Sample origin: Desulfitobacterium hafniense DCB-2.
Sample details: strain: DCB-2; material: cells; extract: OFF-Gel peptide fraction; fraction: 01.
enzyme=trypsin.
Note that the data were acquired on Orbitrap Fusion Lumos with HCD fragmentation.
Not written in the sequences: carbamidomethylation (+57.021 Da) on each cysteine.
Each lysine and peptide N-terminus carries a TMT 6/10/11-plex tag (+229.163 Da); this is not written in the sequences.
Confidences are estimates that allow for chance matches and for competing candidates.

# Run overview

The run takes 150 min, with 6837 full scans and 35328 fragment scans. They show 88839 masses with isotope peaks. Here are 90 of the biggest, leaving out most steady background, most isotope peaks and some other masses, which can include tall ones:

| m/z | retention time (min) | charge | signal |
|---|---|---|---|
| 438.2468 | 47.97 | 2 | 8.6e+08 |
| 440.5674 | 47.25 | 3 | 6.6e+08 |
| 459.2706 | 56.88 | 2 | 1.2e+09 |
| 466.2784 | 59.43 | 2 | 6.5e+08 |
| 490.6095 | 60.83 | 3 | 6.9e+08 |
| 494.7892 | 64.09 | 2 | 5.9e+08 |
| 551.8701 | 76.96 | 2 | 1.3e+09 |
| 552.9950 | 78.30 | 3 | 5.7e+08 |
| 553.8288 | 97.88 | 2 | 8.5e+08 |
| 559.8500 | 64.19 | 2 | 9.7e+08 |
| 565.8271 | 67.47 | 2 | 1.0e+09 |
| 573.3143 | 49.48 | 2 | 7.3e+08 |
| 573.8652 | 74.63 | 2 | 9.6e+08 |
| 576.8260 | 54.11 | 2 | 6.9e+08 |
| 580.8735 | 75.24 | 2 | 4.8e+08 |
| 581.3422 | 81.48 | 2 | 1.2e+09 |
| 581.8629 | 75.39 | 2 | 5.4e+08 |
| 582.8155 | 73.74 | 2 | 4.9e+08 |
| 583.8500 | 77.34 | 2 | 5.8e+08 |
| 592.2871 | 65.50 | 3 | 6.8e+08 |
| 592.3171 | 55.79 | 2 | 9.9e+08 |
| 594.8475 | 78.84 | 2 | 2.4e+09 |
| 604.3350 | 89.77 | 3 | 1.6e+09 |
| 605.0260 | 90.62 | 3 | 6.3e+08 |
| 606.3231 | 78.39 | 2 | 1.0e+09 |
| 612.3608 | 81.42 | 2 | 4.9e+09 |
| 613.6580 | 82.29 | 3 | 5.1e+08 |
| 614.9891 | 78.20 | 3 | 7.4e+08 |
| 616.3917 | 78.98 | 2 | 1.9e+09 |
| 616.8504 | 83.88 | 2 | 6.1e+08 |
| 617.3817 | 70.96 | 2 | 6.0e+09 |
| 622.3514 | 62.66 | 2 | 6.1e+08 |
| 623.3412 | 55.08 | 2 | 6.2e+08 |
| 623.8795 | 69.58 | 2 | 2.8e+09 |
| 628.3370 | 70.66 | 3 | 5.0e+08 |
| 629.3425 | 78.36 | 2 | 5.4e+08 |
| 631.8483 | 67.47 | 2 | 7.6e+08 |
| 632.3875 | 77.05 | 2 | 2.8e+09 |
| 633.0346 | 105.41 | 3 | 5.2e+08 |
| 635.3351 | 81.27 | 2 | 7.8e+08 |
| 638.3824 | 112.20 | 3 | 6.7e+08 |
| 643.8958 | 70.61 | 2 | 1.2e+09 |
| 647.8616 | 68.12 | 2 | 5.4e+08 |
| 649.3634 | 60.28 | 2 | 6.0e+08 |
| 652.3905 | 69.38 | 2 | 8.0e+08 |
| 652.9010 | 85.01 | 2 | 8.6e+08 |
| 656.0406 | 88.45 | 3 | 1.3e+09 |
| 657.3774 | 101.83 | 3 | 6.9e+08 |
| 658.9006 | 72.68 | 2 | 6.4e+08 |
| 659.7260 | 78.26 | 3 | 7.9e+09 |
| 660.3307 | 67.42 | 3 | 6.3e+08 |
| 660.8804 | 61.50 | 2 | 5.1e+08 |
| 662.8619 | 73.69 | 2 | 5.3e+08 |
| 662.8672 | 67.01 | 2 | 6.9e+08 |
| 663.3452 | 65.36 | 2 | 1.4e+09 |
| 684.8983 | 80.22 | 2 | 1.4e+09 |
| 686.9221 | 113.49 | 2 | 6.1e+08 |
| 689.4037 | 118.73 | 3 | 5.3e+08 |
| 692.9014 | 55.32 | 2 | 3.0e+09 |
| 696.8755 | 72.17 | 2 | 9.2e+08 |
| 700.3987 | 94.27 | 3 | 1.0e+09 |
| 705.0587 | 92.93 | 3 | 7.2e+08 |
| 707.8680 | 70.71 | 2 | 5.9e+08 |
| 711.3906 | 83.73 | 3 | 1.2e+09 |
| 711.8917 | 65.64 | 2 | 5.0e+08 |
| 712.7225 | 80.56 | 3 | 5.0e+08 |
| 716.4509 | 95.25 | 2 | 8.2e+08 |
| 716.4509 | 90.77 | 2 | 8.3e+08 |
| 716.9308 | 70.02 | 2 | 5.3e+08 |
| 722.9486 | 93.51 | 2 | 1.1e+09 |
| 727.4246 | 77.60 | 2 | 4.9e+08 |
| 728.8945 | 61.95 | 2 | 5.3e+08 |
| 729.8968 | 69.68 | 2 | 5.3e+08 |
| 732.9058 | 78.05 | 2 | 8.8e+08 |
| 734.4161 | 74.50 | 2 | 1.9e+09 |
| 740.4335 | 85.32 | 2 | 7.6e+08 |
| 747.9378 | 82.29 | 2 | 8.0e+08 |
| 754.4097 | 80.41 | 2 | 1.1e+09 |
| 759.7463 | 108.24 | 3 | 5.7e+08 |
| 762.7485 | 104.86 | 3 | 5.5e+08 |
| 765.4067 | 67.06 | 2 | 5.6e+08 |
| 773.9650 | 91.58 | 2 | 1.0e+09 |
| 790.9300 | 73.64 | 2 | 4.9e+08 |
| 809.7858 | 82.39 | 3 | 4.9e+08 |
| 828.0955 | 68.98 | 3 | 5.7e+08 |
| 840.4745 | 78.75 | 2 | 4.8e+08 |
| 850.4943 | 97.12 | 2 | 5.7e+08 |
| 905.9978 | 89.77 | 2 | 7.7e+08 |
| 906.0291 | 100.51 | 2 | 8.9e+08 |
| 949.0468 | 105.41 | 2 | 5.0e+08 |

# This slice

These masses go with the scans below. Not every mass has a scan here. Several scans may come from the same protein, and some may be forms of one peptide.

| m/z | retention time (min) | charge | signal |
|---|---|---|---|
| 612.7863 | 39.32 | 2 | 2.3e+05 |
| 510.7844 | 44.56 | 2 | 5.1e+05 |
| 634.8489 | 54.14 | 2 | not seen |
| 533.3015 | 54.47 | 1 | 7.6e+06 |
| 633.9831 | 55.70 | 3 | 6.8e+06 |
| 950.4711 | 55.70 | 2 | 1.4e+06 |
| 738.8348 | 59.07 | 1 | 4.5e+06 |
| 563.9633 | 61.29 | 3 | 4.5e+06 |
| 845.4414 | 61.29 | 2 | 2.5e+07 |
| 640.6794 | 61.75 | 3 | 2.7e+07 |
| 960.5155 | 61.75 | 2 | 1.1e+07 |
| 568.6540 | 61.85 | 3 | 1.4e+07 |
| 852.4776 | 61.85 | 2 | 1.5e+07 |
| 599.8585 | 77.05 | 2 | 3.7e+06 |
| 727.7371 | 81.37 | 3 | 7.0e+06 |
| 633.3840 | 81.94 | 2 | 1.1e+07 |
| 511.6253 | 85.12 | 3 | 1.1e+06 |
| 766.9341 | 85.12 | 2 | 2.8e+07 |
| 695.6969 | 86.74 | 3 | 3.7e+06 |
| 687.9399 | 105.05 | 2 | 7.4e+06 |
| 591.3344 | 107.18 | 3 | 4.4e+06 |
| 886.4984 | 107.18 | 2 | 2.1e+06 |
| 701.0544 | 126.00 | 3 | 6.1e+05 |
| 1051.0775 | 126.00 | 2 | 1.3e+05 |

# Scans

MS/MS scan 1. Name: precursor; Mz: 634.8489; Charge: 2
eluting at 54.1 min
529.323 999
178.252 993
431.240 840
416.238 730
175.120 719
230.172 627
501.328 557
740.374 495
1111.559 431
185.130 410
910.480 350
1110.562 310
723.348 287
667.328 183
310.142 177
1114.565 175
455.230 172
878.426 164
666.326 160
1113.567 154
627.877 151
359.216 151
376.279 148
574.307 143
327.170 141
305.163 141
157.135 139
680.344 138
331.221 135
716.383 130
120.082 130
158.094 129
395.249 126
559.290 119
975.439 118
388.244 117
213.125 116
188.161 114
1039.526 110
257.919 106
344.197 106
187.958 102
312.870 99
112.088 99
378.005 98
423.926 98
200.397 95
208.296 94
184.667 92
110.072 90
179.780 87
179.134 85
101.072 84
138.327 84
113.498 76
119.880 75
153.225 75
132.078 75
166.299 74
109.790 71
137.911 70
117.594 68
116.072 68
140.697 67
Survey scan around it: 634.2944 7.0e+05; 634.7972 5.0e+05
Peptide call: not identified

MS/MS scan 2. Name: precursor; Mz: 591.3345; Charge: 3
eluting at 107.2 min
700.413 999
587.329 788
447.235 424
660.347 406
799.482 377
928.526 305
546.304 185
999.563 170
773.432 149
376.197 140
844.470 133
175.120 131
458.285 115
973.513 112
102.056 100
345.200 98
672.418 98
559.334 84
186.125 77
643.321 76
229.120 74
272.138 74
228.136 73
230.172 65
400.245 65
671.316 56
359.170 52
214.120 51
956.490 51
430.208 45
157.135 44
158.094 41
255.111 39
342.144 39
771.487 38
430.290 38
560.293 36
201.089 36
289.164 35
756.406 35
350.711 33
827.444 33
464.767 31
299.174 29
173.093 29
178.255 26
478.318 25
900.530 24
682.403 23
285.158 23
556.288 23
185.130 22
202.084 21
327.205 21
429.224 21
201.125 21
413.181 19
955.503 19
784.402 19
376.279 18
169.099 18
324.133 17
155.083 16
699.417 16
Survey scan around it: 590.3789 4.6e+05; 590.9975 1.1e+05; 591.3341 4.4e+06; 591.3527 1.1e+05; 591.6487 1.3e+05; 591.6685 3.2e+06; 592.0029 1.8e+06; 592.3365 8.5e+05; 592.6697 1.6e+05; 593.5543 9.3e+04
Peptide call: DLELVEALNVASNR (very high, 99%)
Annotation: 102.06 [Imm-E], 157.14 [internal AL-CO], 158.09 [y(1)-NH3], 173.09 [internal EA-CO], 175.12 [y(1)], 185.13 [internal AL], 186.13 [internal NV-CO], 201.09 [internal EA], 201.13 [internal VE-CO], 202.08 [internal SN], 214.12 [internal NV], 228.14 [internal LN], 229.12 [internal VE], 230.17 [intact tag], 272.14 [y(2)-NH3], 285.16 [internal NVA], 289.16 [y(2)], 299.17 [internal ALN], 327.21 [internal LNV], 345.20 [b(1)], 359.17 [y(3)-NH3], 376.20 [y(3)], 429.22 [y(4)-H2O], 430.21 [y(4)-NH3], 430.29 [a(2)], 447.24 [y(4)], 458.29 [b(2)], 546.30 [y(5)], 559.33 [a(3)], 587.33 [b(3)], 643.32 [y(6)-NH3], 660.35 [y(6)], 672.42 [a(4)], 682.40 [b(4)-H2O], 700.41 [b(4)], 756.41 [y(7)-NH3], 771.49 [a(5)], 773.43 [y(7)], 799.48 [b(5)], 827.44 [y(8)-NH3], 844.47 [y(8)], 900.53 [a(6)], 928.53 [b(6)], 955.50 [y(9)-H2O], 956.49 [y(9)-NH3], 973.51 [y(9)], 999.56 [b(7)]

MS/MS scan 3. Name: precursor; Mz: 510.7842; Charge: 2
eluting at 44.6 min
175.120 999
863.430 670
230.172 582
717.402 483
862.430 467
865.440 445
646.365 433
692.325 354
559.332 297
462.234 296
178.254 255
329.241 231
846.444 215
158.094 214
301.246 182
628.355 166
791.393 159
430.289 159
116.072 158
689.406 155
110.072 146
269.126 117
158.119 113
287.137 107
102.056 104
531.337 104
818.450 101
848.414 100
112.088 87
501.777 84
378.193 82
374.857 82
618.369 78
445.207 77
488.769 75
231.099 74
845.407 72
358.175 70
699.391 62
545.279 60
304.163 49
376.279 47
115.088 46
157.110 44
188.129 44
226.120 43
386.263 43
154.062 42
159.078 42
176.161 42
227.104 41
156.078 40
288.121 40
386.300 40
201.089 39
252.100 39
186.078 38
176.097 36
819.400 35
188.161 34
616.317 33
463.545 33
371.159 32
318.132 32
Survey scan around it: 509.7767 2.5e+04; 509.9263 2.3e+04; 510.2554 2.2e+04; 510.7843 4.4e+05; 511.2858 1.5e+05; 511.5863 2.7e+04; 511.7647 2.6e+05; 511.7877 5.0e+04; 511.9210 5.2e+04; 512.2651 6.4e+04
Peptide call: VTESAER (very high, 99%)
Annotation: 102.06 [Imm-E], 112.09 [Imm-R-NH3], 157.11 [y(1)-H2O], 158.09 [y(1)-NH3], 159.08 [internal SA], 175.12 [y(1)], 201.09 [internal AE], 230.17 [intact tag], 231.10 [internal TE], 287.14 [y(2)-NH3], 288.12 [internal ESA], 301.25 [a(1)], 304.16 [y(2)], 318.13 [internal TES], 329.24 [b(1)], 358.18 [y(3)-NH3], 430.29 [b(2)], 445.21 [y(4)-NH3], 462.23 [y(4)], 501.78 [prec-H2O^2], 531.34 [a(3)], 559.33 [b(3)], 618.37 [a(4)], 628.36 [b(4)-H2O], 646.37 [b(4)], 689.41 [a(5)], 692.33 [y(6)], 699.39 [b(5)-H2O], 717.40 [b(5)], 818.45 [a(6)], 846.44 [b(6)]

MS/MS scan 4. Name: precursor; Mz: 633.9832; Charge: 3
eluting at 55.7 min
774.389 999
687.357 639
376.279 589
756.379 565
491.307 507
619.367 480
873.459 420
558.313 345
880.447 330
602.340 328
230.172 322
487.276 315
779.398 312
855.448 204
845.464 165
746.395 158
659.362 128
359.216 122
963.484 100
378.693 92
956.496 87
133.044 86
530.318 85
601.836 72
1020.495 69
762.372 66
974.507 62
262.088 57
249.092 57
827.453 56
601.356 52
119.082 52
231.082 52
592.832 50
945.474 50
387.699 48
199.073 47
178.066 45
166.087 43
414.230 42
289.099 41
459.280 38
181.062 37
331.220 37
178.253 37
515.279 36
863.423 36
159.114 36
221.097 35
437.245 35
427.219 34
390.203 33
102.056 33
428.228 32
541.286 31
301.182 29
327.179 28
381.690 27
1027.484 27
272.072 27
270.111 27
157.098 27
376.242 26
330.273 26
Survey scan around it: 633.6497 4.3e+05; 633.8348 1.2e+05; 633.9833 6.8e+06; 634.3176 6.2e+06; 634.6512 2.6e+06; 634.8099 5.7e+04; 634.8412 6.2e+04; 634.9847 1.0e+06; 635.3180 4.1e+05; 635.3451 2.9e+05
Peptide call: EQAESVM[Oxidation]TCQDK (very high, 99%)
Annotation: 102.06 [Imm-E], 133.04 [Imm-C(cam)], 221.10 [internal M[Oxidation]T-CO], 230.17 [intact tag], 231.08 [internal M[Oxidation]T-H2O], 249.09 [internal M[Oxidation]T], 262.09 [internal TC], 289.10 [internal CQ], 301.18 [y(3)-H2O^2], 331.22 [a(1)], 359.22 [b(1)], 376.28 [y(1)], 381.69 [y(4)-NH3^2], 390.20 [y(4)^2], 459.28 [a(2)], 487.28 [b(2)], 491.31 [y(2)], 530.32 [a(3)], 541.29 [b(3)-NH3], 558.31 [b(3)], 601.36 [y(3)-H2O], 602.34 [y(3)-NH3], 619.37 [y(3)], 659.36 [a(4)], 687.36 [b(4)], 746.40 [a(5)], 756.38 [b(5)-H2O], 762.37 [y(4)-NH3], 774.39 [b(5)], 779.40 [y(4)], 845.46 [a(6)], 855.45 [b(6)-H2O], 863.42 [y(5)-NH3], 873.46 [b(6)], 880.45 [y(5)], 956.50 [b(7)-CH4SO], 963.48 [y(6)-CH4SO], 1020.50 [b(7)], 1027.48 [y(6)]

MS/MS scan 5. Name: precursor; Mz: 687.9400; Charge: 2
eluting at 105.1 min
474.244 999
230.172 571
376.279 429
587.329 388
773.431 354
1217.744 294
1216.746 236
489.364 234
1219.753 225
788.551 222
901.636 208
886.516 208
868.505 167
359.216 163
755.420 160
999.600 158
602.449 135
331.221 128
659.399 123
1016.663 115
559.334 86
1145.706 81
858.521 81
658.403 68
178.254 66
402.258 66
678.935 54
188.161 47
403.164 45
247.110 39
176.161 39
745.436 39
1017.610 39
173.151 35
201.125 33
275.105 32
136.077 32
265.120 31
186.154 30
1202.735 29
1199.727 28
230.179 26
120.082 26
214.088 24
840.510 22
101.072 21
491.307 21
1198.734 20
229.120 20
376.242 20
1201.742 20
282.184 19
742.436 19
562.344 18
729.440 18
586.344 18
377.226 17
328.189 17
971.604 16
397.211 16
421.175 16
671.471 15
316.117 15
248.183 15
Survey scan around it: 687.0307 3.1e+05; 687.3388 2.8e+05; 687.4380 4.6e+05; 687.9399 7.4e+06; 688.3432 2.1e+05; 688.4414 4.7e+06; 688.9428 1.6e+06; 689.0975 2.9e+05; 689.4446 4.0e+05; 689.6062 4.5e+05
Peptide call: EDIVSLLK (very high, 99%)
Annotation: 201.13 [internal SL], 229.12 [internal DI], 230.17 [intact tag], 328.19 [internal DIV], 331.22 [a(1)], 359.22 [b(1)], 376.28 [y(1)], 474.24 [b(2)], 489.36 [y(2)], 559.33 [a(3)], 587.33 [b(3)], 602.45 [y(3)], 671.47 [y(4)-H2O], 678.94 [prec-H2O^2], 745.44 [a(5)], 755.42 [b(5)-H2O], 773.43 [b(5)], 788.55 [y(5)], 858.52 [a(6)], 868.51 [b(6)-H2O], 886.52 [b(6)], 901.64 [y(6)], 971.60 [a(7)], 999.60 [b(7)], 1016.66 [y(7)]

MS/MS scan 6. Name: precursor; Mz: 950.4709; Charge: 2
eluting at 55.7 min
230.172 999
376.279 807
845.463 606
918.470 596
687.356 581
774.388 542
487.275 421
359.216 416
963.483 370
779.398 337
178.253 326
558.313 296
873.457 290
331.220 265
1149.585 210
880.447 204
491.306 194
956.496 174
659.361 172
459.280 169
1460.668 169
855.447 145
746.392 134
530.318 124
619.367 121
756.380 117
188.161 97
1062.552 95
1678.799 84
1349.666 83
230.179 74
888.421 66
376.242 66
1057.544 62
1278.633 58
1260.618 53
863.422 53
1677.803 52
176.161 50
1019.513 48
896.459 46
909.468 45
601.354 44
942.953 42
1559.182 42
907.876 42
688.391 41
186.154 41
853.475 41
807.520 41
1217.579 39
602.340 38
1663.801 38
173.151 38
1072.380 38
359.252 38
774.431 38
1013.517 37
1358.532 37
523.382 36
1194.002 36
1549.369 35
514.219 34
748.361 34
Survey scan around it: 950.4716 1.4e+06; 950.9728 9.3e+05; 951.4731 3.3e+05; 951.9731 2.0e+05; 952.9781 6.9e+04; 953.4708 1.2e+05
Same neutral mass as scan 4, in a different charge state and at about the same time. The peaks in common include that scan's b(4), b(5), b(6), y(1), y(2), y(3), y(4) and y(5).
Peptide call: EQAESVM[Oxidation]TCQDK (very high, 99%)
Annotation: 230.17 [intact tag], 331.22 [a(1)], 359.22 [b(1)], 359.25 [y(1)-NH3], 376.28 [y(1)], 459.28 [a(2)], 487.28 [b(2)], 491.31 [y(2)], 530.32 [a(3)], 558.31 [b(3)], 601.35 [y(3)-H2O], 602.34 [y(3)-NH3], 619.37 [y(3)], 659.36 [a(4)], 687.36 [b(4)], 746.39 [a(5)], 756.38 [b(5)-H2O], 774.39 [b(5)], 779.40 [y(4)], 845.46 [a(6)], 855.45 [b(6)-H2O], 863.42 [y(5)-NH3], 873.46 [b(6)], 880.45 [y(5)], 918.47 [prec-CH4SO^2], 956.50 [b(7)-CH4SO], 963.48 [y(6)-CH4SO], 1057.54 [b(8)-CH4SO], 1062.55 [y(7)-CH4SO], 1149.59 [y(8)-CH4SO], 1217.58 [b(9)-CH4SO], 1278.63 [y(9)-CH4SO], 1349.67 [y(10)-CH4SO], 1460.67 [b(11)-CH4SO]

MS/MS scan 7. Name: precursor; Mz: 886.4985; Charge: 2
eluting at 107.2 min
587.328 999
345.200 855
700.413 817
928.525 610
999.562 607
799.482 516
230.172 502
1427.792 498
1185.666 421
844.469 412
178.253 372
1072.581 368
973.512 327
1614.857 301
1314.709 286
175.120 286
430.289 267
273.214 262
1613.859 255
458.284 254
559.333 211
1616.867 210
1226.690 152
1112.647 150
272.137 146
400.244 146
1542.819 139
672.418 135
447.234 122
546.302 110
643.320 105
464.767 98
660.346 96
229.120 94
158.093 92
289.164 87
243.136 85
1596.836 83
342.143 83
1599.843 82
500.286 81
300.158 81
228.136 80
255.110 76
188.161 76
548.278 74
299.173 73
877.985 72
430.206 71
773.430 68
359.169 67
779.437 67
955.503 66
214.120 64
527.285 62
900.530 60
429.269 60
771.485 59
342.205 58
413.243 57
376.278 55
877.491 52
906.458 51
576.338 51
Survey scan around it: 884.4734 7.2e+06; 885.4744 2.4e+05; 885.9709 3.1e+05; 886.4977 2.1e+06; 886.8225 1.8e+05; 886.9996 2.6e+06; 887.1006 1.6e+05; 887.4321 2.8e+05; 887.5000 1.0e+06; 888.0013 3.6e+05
The same neutral mass as scan 2, at another charge and at about the same time. Recurring here: scan 2's y(1), y(2), y(4), y(5), y(6), y(7), y(8) and y(9).
Peptide call: DLELVEALNVASNR (very high, 99%)
Annotation: 158.09 [y(1)-NH3], 175.12 [y(1)], 214.12 [internal NV], 228.14 [internal LN], 229.12 [internal VE], 230.17 [intact tag], 243.14 [internal LE], 272.14 [y(2)-NH3], 289.16 [y(2)], 299.17 [internal ALN], 300.16 [internal VEA], 342.21 [internal ELV], 345.20 [b(1)], 359.17 [y(3)-NH3], 413.24 [internal LVEA], 430.21 [y(4)-NH3], 430.29 [a(2)], 447.23 [y(4)], 458.28 [b(2)], 546.30 [y(5)], 559.33 [a(3)], 587.33 [b(3)], 643.32 [y(6)-NH3], 660.35 [y(6)], 672.42 [a(4)], 700.41 [b(4)], 771.49 [a(5)], 773.43 [y(7)], 799.48 [b(5)], 844.47 [y(8)], 877.49 [prec-H2O^2], 877.99 [prec-NH3^2], 900.53 [a(6)], 928.53 [b(6)], 955.50 [y(9)-H2O], 973.51 [y(9)], 999.56 [b(7)], 1072.58 [y(10)], 1112.65 [b(8)], 1185.67 [y(11)], 1226.69 [b(9)], 1314.71 [y(12)], 1427.79 [y(13)]

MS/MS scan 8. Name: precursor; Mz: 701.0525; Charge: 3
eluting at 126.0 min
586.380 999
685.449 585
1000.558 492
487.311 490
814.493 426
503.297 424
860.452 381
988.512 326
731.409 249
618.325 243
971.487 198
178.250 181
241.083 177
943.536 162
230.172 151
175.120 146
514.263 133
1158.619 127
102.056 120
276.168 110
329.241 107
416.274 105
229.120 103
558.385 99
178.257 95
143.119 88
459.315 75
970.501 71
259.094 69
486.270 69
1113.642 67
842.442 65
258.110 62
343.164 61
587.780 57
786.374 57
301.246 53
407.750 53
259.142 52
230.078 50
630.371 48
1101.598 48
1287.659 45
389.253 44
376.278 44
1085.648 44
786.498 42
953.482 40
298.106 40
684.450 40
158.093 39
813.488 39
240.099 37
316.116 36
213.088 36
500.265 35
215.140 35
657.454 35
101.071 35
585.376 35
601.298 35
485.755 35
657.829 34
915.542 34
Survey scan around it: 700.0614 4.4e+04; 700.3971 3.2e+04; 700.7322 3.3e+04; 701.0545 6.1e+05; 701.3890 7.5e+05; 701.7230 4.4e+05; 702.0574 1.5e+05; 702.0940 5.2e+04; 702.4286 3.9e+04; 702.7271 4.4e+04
Peptide call: VSAVVEEGLQEIDNLTR (very high, 99%)
Annotation: 101.07 [Imm-Q], 102.06 [Imm-E], 158.09 [y(1)-NH3], 175.12 [y(1)], 215.14 [internal LT], 229.12 [internal VE], 230.08 [internal DN], 230.17 [intact tag], 240.10 [internal QE-H2O], 241.08 [internal EE-H2O], 258.11 [internal QE], 259.09 [internal EE], 259.14 [y(2)-NH3], 276.17 [y(2)], 298.11 [internal EEG-H2O], 301.25 [a(1)], 316.12 [internal EEG], 329.24 [b(1)], 343.16 [internal IDN], 389.25 [y(3)], 416.27 [b(2)], 459.32 [a(3)], 485.76 [y(8)-H2O^2], 486.27 [y(4)-NH3], 487.31 [b(3)], 503.30 [y(4)], 558.39 [a(4)], 586.38 [b(4)], 601.30 [y(5)-NH3], 618.33 [y(5)], 657.45 [a(5)], 685.45 [b(5)], 731.41 [y(6)], 786.50 [a(6)], 814.49 [b(6)], 842.44 [y(7)-H2O], 860.45 [y(7)], 915.54 [a(7)], 943.54 [b(7)], 970.50 [y(8)-H2O], 971.49 [y(8)-NH3], 988.51 [y(8)], 1000.56 [b(8)], 1085.65 [a(9)], 1101.60 [y(9)], 1113.64 [b(9)], 1158.62 [y(10)], 1287.66 [y(11)]

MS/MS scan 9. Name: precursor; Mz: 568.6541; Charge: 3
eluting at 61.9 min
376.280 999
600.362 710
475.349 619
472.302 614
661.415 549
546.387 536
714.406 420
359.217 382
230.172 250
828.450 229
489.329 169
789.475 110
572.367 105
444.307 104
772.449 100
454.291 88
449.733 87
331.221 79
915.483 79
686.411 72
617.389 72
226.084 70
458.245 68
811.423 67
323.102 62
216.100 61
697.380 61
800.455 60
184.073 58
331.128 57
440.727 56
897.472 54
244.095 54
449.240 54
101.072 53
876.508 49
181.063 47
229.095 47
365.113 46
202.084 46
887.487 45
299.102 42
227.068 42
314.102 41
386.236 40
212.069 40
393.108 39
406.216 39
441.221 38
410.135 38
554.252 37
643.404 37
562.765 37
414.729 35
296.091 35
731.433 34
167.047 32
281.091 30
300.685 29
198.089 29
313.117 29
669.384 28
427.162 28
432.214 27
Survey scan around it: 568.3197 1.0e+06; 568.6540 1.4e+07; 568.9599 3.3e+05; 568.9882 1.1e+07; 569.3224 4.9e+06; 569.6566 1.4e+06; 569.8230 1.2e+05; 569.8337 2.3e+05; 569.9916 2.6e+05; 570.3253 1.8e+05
Peptide call: ELQNNSQDAVK (very high, 99%)
Annotation: 101.07 [Imm-Q], 184.07 [internal NS-H2O], 198.09 [internal SQ-H2O], 202.08 [internal NS], 216.10 [internal SQ], 229.10 [internal NN], 230.17 [intact tag], 244.10 [internal QD], 313.12 [internal SQD-H2O], 331.13 [internal SQD], 331.22 [a(1)], 359.22 [b(1)], 376.28 [y(1)], 386.24 [y(5)-H2O^2], 444.31 [a(2)], 454.29 [b(2)-H2O], 472.30 [b(2)], 475.35 [y(2)], 546.39 [y(3)], 572.37 [a(3)], 600.36 [b(3)], 643.40 [y(4)-H2O], 661.42 [y(4)], 686.41 [a(4)], 697.38 [b(4)-NH3], 714.41 [b(4)], 772.45 [y(5)-NH3], 789.48 [y(5)], 800.46 [a(5)], 811.42 [b(5)-NH3], 828.45 [b(5)], 876.51 [y(6)], 887.49 [a(6)], 897.47 [b(6)-H2O], 915.48 [b(6)]

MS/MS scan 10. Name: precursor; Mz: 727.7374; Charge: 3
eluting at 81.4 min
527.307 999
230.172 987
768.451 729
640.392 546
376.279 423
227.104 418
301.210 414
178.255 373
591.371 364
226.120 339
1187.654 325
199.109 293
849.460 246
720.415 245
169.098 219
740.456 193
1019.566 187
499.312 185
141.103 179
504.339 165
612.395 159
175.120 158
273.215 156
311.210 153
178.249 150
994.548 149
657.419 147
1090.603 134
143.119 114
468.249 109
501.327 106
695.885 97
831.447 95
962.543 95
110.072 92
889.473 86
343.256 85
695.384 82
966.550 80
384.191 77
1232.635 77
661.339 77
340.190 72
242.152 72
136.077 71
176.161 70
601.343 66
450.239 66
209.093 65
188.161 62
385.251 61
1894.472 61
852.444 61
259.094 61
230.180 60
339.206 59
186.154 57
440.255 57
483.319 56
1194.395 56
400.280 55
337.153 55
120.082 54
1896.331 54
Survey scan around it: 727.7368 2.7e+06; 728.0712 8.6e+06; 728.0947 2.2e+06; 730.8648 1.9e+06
Peptide call: APELQPEPAGLEESQK (very high, 99%)
Annotation: 141.10 [internal PA-CO], 169.10 [internal PA], 199.11 [internal PE-CO], 209.09 [internal PE-H2O], 226.12 [internal QP], 227.10 [internal PE], 230.17 [intact tag], 242.15 [internal LQ], 259.09 [internal EE], 273.22 [a(1)], 301.21 [b(1)], 339.21 [internal LQP], 340.19 [internal PEL], 376.28 [y(1)], 468.25 [internal PELQ], 499.31 [a(3)], 504.34 [y(2)], 527.31 [b(3)], 591.37 [y(3)], 612.40 [a(4)], 640.39 [b(4)], 720.42 [y(4)], 740.46 [a(5)], 768.45 [b(5)], 831.45 [y(5)-H2O], 849.46 [y(5)], 962.54 [y(6)], 966.55 [a(7)], 994.55 [b(7)], 1019.57 [y(7)], 1090.60 [y(8)], 1187.65 [y(9)]

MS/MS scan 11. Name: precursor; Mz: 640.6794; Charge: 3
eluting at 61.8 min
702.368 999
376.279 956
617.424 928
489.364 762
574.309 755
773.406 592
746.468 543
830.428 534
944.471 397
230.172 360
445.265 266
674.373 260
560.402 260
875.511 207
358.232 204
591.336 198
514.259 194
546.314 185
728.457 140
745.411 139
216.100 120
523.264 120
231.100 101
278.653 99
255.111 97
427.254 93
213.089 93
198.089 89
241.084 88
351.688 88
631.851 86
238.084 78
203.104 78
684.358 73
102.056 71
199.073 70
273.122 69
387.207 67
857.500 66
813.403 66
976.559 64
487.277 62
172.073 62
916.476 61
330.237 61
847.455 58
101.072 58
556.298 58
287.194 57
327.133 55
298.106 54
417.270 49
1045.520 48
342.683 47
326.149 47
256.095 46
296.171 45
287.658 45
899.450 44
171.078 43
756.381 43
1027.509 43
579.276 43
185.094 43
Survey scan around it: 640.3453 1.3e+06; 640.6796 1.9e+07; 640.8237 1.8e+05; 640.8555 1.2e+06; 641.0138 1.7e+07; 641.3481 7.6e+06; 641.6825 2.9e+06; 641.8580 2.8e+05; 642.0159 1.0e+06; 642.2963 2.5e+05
Peptide call: GASEQAGNTEEGALK (very high, 99%)
Annotation: 101.07 [Imm-Q], 102.06 [Imm-E], 172.07 [internal GN], 198.09 [internal NT-H2O], 203.10 [internal TE-CO], 213.09 [internal TE-H2O], 216.10 [internal NT], 230.17 [intact tag], 231.10 [internal TE], 255.11 [internal GNT-H2O], 273.12 [internal GNT], 287.19 [b(1)], 330.24 [a(2)], 358.23 [b(2)], 376.28 [y(1)], 417.27 [a(3)], 427.25 [b(3)-H2O], 445.27 [b(3)], 489.36 [y(2)], 546.31 [a(4)], 556.30 [b(4)-H2O], 560.40 [y(3)], 574.31 [b(4)], 617.42 [y(4)], 674.37 [a(5)], 684.36 [b(5)-H2O], 702.37 [b(5)], 728.46 [y(5)-H2O], 745.41 [a(6)], 746.47 [y(5)], 756.38 [b(6)-NH3], 773.41 [b(6)], 813.40 [b(7)-NH3], 830.43 [b(7)], 857.50 [y(6)-H2O], 875.51 [y(6)], 916.48 [a(8)], 944.47 [b(8)], 976.56 [y(7)], 1027.51 [b(9)-H2O], 1045.52 [b(9)]

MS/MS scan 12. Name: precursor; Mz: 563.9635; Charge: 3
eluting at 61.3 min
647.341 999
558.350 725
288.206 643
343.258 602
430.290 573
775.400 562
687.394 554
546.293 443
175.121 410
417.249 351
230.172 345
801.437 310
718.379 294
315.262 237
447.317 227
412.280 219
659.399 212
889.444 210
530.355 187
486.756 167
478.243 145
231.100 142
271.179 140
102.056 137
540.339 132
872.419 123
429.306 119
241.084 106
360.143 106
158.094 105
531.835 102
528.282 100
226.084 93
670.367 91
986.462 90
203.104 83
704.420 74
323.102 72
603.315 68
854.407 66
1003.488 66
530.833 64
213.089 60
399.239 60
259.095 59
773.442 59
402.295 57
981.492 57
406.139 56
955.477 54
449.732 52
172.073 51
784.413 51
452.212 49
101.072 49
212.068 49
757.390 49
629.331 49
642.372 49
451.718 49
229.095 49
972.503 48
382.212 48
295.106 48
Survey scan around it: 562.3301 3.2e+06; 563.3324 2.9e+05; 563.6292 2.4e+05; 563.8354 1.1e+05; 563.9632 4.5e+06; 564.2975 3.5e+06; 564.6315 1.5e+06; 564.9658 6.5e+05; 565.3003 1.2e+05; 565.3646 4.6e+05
Peptide call: ISQENNGATEEIR (very high, 99%)
Annotation: 101.07 [Imm-Q], 102.06 [Imm-E], 158.09 [y(1)-NH3], 172.07 [internal NG], 175.12 [y(1)], 203.10 [internal TE-CO], 213.09 [internal TE-H2O], 229.10 [internal NN], 230.17 [intact tag], 231.10 [internal TE], 241.08 [internal EE-H2O], 259.10 [internal EE], 271.18 [y(2)-NH3], 288.21 [y(2)], 315.26 [a(1)], 343.26 [b(1)], 360.14 [internal TEE], 399.24 [y(3)-H2O], 402.30 [a(2)], 412.28 [b(2)-H2O], 417.25 [y(3)], 430.29 [b(2)], 528.28 [y(4)-H2O], 530.36 [a(3)], 540.34 [b(3)-H2O], 546.29 [y(4)], 558.35 [b(3)], 629.33 [y(5)-H2O], 647.34 [y(5)], 659.40 [a(4)], 670.37 [b(4)-NH3], 687.39 [b(4)], 718.38 [y(6)], 757.39 [y(7)-H2O], 773.44 [a(5)], 775.40 [y(7)], 784.41 [b(5)-NH3], 801.44 [b(5)], 872.42 [y(8)-NH3], 889.44 [y(8)], 955.48 [b(7)-NH3], 972.50 [b(7)], 986.46 [y(9)-NH3], 1003.49 [y(9)]

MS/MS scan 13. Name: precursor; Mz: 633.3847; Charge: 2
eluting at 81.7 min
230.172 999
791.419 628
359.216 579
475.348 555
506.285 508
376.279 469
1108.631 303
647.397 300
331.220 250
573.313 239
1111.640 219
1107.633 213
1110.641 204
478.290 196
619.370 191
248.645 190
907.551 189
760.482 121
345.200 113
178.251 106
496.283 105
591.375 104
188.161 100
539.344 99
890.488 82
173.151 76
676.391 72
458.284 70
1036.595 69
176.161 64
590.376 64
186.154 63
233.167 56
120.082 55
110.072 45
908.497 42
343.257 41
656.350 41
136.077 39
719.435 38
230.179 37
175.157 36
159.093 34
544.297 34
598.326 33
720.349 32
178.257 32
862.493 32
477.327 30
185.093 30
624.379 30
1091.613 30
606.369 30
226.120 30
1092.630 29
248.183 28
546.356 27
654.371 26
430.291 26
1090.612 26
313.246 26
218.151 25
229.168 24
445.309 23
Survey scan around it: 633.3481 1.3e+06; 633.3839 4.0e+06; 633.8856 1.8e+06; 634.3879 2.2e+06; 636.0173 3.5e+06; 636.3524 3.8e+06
Peptide call: EFIGDVK (very high, 99%)
Annotation: 120.08 [Imm-F], 230.17 [intact tag], 331.22 [a(1)], 359.22 [b(1)], 376.28 [y(1)], 475.35 [y(2)], 478.29 [a(2)], 506.29 [b(2)], 590.38 [y(3)], 591.38 [a(3)], 619.37 [b(3)], 624.38 [prec-H2O^2], 647.40 [y(4)], 676.39 [b(4)], 760.48 [y(5)], 791.42 [b(5)], 862.49 [a(6)], 890.49 [b(6)], 907.55 [y(6)]

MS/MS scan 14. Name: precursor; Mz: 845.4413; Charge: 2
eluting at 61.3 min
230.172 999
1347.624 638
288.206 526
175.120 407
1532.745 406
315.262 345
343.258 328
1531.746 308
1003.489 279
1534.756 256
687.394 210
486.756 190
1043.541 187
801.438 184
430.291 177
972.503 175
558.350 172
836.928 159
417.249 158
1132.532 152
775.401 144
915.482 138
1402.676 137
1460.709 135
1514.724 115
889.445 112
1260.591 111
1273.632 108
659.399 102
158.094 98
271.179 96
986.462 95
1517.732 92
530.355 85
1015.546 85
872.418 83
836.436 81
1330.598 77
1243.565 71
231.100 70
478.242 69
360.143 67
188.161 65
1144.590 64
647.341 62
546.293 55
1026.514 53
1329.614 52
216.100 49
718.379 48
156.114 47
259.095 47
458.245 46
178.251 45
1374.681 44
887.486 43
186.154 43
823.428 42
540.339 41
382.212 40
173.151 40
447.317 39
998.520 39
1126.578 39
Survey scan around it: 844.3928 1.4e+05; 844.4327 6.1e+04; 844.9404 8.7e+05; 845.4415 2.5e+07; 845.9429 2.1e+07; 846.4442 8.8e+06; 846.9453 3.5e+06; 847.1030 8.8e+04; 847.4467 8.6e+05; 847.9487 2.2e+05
Same neutral mass as scan 12, in a different charge state and at about the same time. Shared peaks include scan 12's y(2), y(3), y(4), y(5), y(6), y(7), y(8) and y(9).
Peptide call: ISQENNGATEEIR (very high, 99%)
Annotation: 158.09 [y(1)-NH3], 175.12 [y(1)], 216.10 [internal SQ], 230.17 [intact tag], 231.10 [internal TE], 259.10 [internal EE], 271.18 [y(2)-NH3], 288.21 [y(2)], 315.26 [a(1)], 343.26 [b(1)], 360.14 [internal TEE], 417.25 [y(3)], 430.29 [b(2)], 530.36 [a(3)], 540.34 [b(3)-H2O], 546.29 [y(4)], 558.35 [b(3)], 647.34 [y(5)], 659.40 [a(4)], 687.39 [b(4)], 718.38 [y(6)], 775.40 [y(7)], 801.44 [b(5)], 836.44 [prec-H2O^2], 836.93 [prec-NH3^2], 872.42 [y(8)-NH3], 887.49 [a(6)], 889.45 [y(8)], 915.48 [b(6)], 972.50 [b(7)], 986.46 [y(9)-NH3], 1003.49 [y(9)], 1015.55 [a(8)], 1026.51 [b(8)-NH3], 1043.54 [b(8)], 1126.58 [b(9)-H2O], 1132.53 [y(10)], 1144.59 [b(9)], 1243.57 [y(11)-NH3], 1260.59 [y(11)], 1273.63 [b(10)], 1329.61 [y(12)-H2O], 1330.60 [y(12)-NH3], 1347.62 [y(12)], 1374.68 [a(11)], 1402.68 [b(11)]

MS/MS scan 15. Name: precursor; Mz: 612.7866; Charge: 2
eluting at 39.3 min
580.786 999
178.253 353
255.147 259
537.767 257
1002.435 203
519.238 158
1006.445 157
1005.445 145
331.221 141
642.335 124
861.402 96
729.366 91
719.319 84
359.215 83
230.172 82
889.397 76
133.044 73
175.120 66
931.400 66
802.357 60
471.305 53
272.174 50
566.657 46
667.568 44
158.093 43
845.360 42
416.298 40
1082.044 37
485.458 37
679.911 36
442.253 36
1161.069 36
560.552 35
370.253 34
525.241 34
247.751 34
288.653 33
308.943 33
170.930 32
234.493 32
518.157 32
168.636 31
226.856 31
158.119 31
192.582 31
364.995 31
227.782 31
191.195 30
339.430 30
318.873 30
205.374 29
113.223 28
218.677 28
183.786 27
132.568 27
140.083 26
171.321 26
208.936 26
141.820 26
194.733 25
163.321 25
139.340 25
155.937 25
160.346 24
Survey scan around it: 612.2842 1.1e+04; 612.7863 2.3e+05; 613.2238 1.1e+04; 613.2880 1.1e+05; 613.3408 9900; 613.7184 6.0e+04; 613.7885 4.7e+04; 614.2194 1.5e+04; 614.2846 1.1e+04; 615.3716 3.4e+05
Peptide call: EM[Oxidation]AESCPR (very high, 99%)
Annotation: 133.04 [Imm-C(cam)], 158.09 [y(1)-NH3], 175.12 [y(1)], 230.17 [intact tag], 255.15 [y(2)-NH3], 272.17 [y(2)], 331.22 [a(1)], 359.22 [b(1)], 442.25 [b(2)-CH4SO], 519.24 [y(4)], 580.79 [prec-CH4SO^2], 642.34 [b(4)-CH4SO], 719.32 [y(6)], 729.37 [b(5)-CH4SO], 802.36 [y(7)-CH4SO], 889.40 [b(6)-CH4SO]

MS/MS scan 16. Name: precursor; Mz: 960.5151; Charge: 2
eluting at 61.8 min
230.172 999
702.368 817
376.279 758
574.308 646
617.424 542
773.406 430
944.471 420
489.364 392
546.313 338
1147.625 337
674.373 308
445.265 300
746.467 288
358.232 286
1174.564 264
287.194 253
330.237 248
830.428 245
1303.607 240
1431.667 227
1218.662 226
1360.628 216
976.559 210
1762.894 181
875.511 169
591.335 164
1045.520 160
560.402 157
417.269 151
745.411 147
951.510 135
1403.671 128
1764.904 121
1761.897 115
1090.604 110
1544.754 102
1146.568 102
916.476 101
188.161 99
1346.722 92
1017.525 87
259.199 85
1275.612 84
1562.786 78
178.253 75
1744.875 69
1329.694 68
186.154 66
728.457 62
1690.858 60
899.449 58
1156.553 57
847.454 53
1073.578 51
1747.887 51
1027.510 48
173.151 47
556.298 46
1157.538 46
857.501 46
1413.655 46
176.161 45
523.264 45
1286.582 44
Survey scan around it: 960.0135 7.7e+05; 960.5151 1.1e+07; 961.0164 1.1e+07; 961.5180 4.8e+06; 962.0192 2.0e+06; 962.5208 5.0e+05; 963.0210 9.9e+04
The same neutral mass as scan 11, in a different charge state and at about the same time. The peaks in common include that scan's b(9), y(1), y(2), y(3), y(4), y(5), y(6) and y(7).
Peptide call: GASEQAGNTEEGALK (very high, 99%)
Annotation: 230.17 [intact tag], 259.20 [a(1)], 287.19 [b(1)], 330.24 [a(2)], 358.23 [b(2)], 376.28 [y(1)], 417.27 [a(3)], 445.27 [b(3)], 489.36 [y(2)], 546.31 [a(4)], 556.30 [b(4)-H2O], 560.40 [y(3)], 574.31 [b(4)], 617.42 [y(4)], 674.37 [a(5)], 702.37 [b(5)], 728.46 [y(5)-H2O], 745.41 [a(6)], 746.47 [y(5)], 773.41 [b(6)], 830.43 [b(7)], 857.50 [y(6)-H2O], 875.51 [y(6)], 916.48 [a(8)], 944.47 [b(8)], 951.51 [prec-H2O^2], 976.56 [y(7)], 1017.53 [a(9)], 1027.51 [b(9)-H2O], 1045.52 [b(9)], 1073.58 [y(8)-NH3], 1090.60 [y(8)], 1146.57 [a(10)], 1147.63 [y(9)], 1156.55 [b(10)-H2O], 1157.54 [b(10)-NH3], 1174.56 [b(10)], 1218.66 [y(10)], 1275.61 [a(11)], 1286.58 [b(11)-NH3], 1303.61 [b(11)], 1329.69 [y(11)-NH3], 1346.72 [y(11)], 1360.63 [b(12)], 1403.67 [a(13)], 1413.66 [b(13)-H2O], 1431.67 [b(13)], 1544.75 [b(14)], 1562.79 [y(13)]

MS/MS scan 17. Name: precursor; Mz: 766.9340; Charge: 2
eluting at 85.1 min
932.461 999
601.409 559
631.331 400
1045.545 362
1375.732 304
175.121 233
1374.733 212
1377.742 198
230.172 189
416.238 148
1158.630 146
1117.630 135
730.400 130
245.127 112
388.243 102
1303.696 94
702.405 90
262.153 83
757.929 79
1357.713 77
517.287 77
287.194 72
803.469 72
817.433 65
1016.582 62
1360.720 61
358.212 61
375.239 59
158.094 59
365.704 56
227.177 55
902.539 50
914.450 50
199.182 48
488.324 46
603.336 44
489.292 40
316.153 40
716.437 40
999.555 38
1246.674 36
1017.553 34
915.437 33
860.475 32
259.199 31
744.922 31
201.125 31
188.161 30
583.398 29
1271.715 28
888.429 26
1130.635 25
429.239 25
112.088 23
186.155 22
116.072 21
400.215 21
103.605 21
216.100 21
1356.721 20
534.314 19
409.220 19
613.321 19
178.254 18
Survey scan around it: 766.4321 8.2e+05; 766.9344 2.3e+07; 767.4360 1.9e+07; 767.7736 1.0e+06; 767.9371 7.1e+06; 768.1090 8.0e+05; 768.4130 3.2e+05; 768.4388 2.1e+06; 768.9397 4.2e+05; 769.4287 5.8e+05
Peptide call: GETNVSDLIISR (very high, 99%)
Annotation: 112.09 [Imm-R-NH3], 158.09 [y(1)-NH3], 175.12 [y(1)], 199.18 [internal LI-CO], 201.13 [internal IS], 216.10 [internal TN], 227.18 [internal LI], 230.17 [intact tag], 245.13 [y(2)-NH3], 259.20 [a(1)], 262.15 [y(2)], 287.19 [b(1)], 316.15 [internal SDL], 358.21 [y(3)-NH3], 375.24 [y(3)], 388.24 [a(2)], 416.24 [b(2)], 429.24 [internal SDLI], 488.32 [y(4)], 489.29 [a(3)], 517.29 [b(3)], 583.40 [y(5)-H2O], 601.41 [y(5)], 603.34 [a(4)], 613.32 [b(4)-H2O], 631.33 [b(4)], 702.41 [a(5)], 716.44 [y(6)], 730.40 [b(5)], 757.93 [prec-H2O^2], 803.47 [y(7)], 817.43 [b(6)], 902.54 [y(8)], 914.45 [b(7)-H2O], 915.44 [b(7)-NH3], 932.46 [b(7)], 999.56 [y(9)-NH3], 1016.58 [y(9)], 1017.55 [a(8)], 1045.55 [b(8)], 1117.63 [y(10)], 1130.64 [a(9)], 1158.63 [b(9)], 1246.67 [y(11)], 1271.72 [b(10)]

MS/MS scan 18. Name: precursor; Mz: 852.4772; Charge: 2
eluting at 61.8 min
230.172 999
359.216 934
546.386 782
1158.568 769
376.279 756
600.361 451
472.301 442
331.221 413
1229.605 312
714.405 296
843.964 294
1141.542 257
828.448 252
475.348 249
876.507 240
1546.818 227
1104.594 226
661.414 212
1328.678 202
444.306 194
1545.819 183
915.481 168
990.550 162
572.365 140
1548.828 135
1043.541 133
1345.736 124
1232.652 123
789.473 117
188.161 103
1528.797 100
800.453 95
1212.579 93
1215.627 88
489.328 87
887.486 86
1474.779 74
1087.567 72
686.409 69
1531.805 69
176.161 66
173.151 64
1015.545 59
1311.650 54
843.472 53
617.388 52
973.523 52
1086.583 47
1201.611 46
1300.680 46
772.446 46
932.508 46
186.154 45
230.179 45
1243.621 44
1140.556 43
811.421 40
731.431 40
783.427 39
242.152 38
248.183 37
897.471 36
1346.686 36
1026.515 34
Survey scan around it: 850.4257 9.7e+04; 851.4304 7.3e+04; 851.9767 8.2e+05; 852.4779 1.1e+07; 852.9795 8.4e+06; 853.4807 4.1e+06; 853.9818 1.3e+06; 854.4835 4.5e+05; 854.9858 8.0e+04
Same neutral mass as scan 9, at another charge and at about the same time. Shared peaks include that scan's b(5), b(6), y(1), y(2), y(3), y(4), y(5) and y(6).
Peptide call: ELQNNSQDAVK (very high, 99%)
Annotation: 230.17 [intact tag], 242.15 [internal LQ], 331.22 [a(1)], 359.22 [b(1)], 376.28 [y(1)], 444.31 [a(2)], 472.30 [b(2)], 475.35 [y(2)], 546.39 [y(3)], 572.37 [a(3)], 600.36 [b(3)], 661.41 [y(4)], 686.41 [a(4)], 714.41 [b(4)], 772.45 [y(5)-NH3], 789.47 [y(5)], 800.45 [a(5)], 811.42 [b(5)-NH3], 828.45 [b(5)], 843.47 [prec-H2O^2], 843.96 [prec-NH3^2], 876.51 [y(6)], 887.49 [a(6)], 897.47 [b(6)-H2O], 915.48 [b(6)], 973.52 [y(7)-NH3], 990.55 [y(7)], 1015.55 [a(7)], 1026.52 [b(7)-NH3], 1043.54 [b(7)], 1086.58 [y(8)-H2O], 1087.57 [y(8)-NH3], 1104.59 [y(8)], 1140.56 [b(8)-H2O], 1141.54 [b(8)-NH3], 1158.57 [b(8)], 1201.61 [a(9)], 1212.58 [b(9)-NH3], 1215.63 [y(9)-NH3], 1229.61 [b(9)], 1232.65 [y(9)], 1300.68 [a(10)], 1311.65 [b(10)-NH3], 1328.68 [b(10)], 1345.74 [y(10)]

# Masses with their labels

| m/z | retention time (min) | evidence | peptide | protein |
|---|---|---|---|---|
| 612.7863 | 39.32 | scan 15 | EM[Oxidation]AESCPR | DNA helicase RecQ (B8FYM8) |
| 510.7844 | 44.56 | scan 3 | VTESAER | Methyl-accepting chemotaxis sensory transducer (B8FWP6) |
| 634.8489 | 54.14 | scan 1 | unknown | - |
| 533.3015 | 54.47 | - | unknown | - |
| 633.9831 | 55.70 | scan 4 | EQAESVM[Oxidation]TCQDK | Methyl-accepting chemotaxis sensory transducer (B8FWP6) |
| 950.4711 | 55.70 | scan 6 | EQAESVM[Oxidation]TCQDK | Methyl-accepting chemotaxis sensory transducer (B8FWP6) |
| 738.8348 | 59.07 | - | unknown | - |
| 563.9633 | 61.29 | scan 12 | ISQENNGATEEIR | Methyl-accepting chemotaxis sensory transducer (B8FWP6) |
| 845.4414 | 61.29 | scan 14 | ISQENNGATEEIR | Methyl-accepting chemotaxis sensory transducer (B8FWP6) |
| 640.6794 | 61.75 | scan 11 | GASEQAGNTEEGALK | Methyl-accepting chemotaxis sensory transducer (B8FWP6) |
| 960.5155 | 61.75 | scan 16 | GASEQAGNTEEGALK | Methyl-accepting chemotaxis sensory transducer (B8FWP6) |
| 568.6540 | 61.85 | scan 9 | ELQNNSQDAVK | Methyl-accepting chemotaxis sensory transducer (B8FWP6) |
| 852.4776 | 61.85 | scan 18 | ELQNNSQDAVK | Methyl-accepting chemotaxis sensory transducer (B8FWP6) |
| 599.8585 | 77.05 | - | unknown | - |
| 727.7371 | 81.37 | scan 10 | APELQPEPAGLEESQK | DNA helicase RecQ (B8FYM8) |
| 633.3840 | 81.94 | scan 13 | EFIGDVK | Methyl-accepting chemotaxis sensory transducer (B8FWP6) |
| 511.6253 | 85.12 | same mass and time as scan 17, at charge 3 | GETNVSDLIISR | Methyl-accepting chemotaxis sensory transducer (B8FWP6) |
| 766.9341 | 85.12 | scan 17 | GETNVSDLIISR | Methyl-accepting chemotaxis sensory transducer (B8FWP6) |
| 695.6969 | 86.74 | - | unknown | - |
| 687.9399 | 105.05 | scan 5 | EDIVSLLK | DNA helicase RecQ (B8FYM8) |
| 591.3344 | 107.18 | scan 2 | DLELVEALNVASNR | Methyl-accepting chemotaxis sensory transducer (B8FWP6) |
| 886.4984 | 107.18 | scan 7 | DLELVEALNVASNR | Methyl-accepting chemotaxis sensory transducer (B8FWP6) |
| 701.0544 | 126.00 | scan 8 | VSAVVEEGLQEIDNLTR | Methyl-accepting chemotaxis sensory transducer (B8FWP6) |
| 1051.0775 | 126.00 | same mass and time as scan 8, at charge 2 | VSAVVEEGLQEIDNLTR | Methyl-accepting chemotaxis sensory transducer (B8FWP6) |

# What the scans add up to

- Scans 2, 3, 4, 6, 7, 8, 9, 11, 12, 13, 14, 16, 17 and 18: 9 peptides of Methyl-accepting chemotaxis sensory transducer (Dhaf_4543, B8FWP6). These scans cover residues 130-141, 312-318, 355-361, 398-412, 423-466, 541-551 and 562-573 of its 663 residues.
- Scans 5, 10 and 15: 3 peptides of DNA helicase RecQ (Dhaf_2928, B8FYM8). These scans cover residues 183-190, 551-558 and 612-627 of its 728 residues.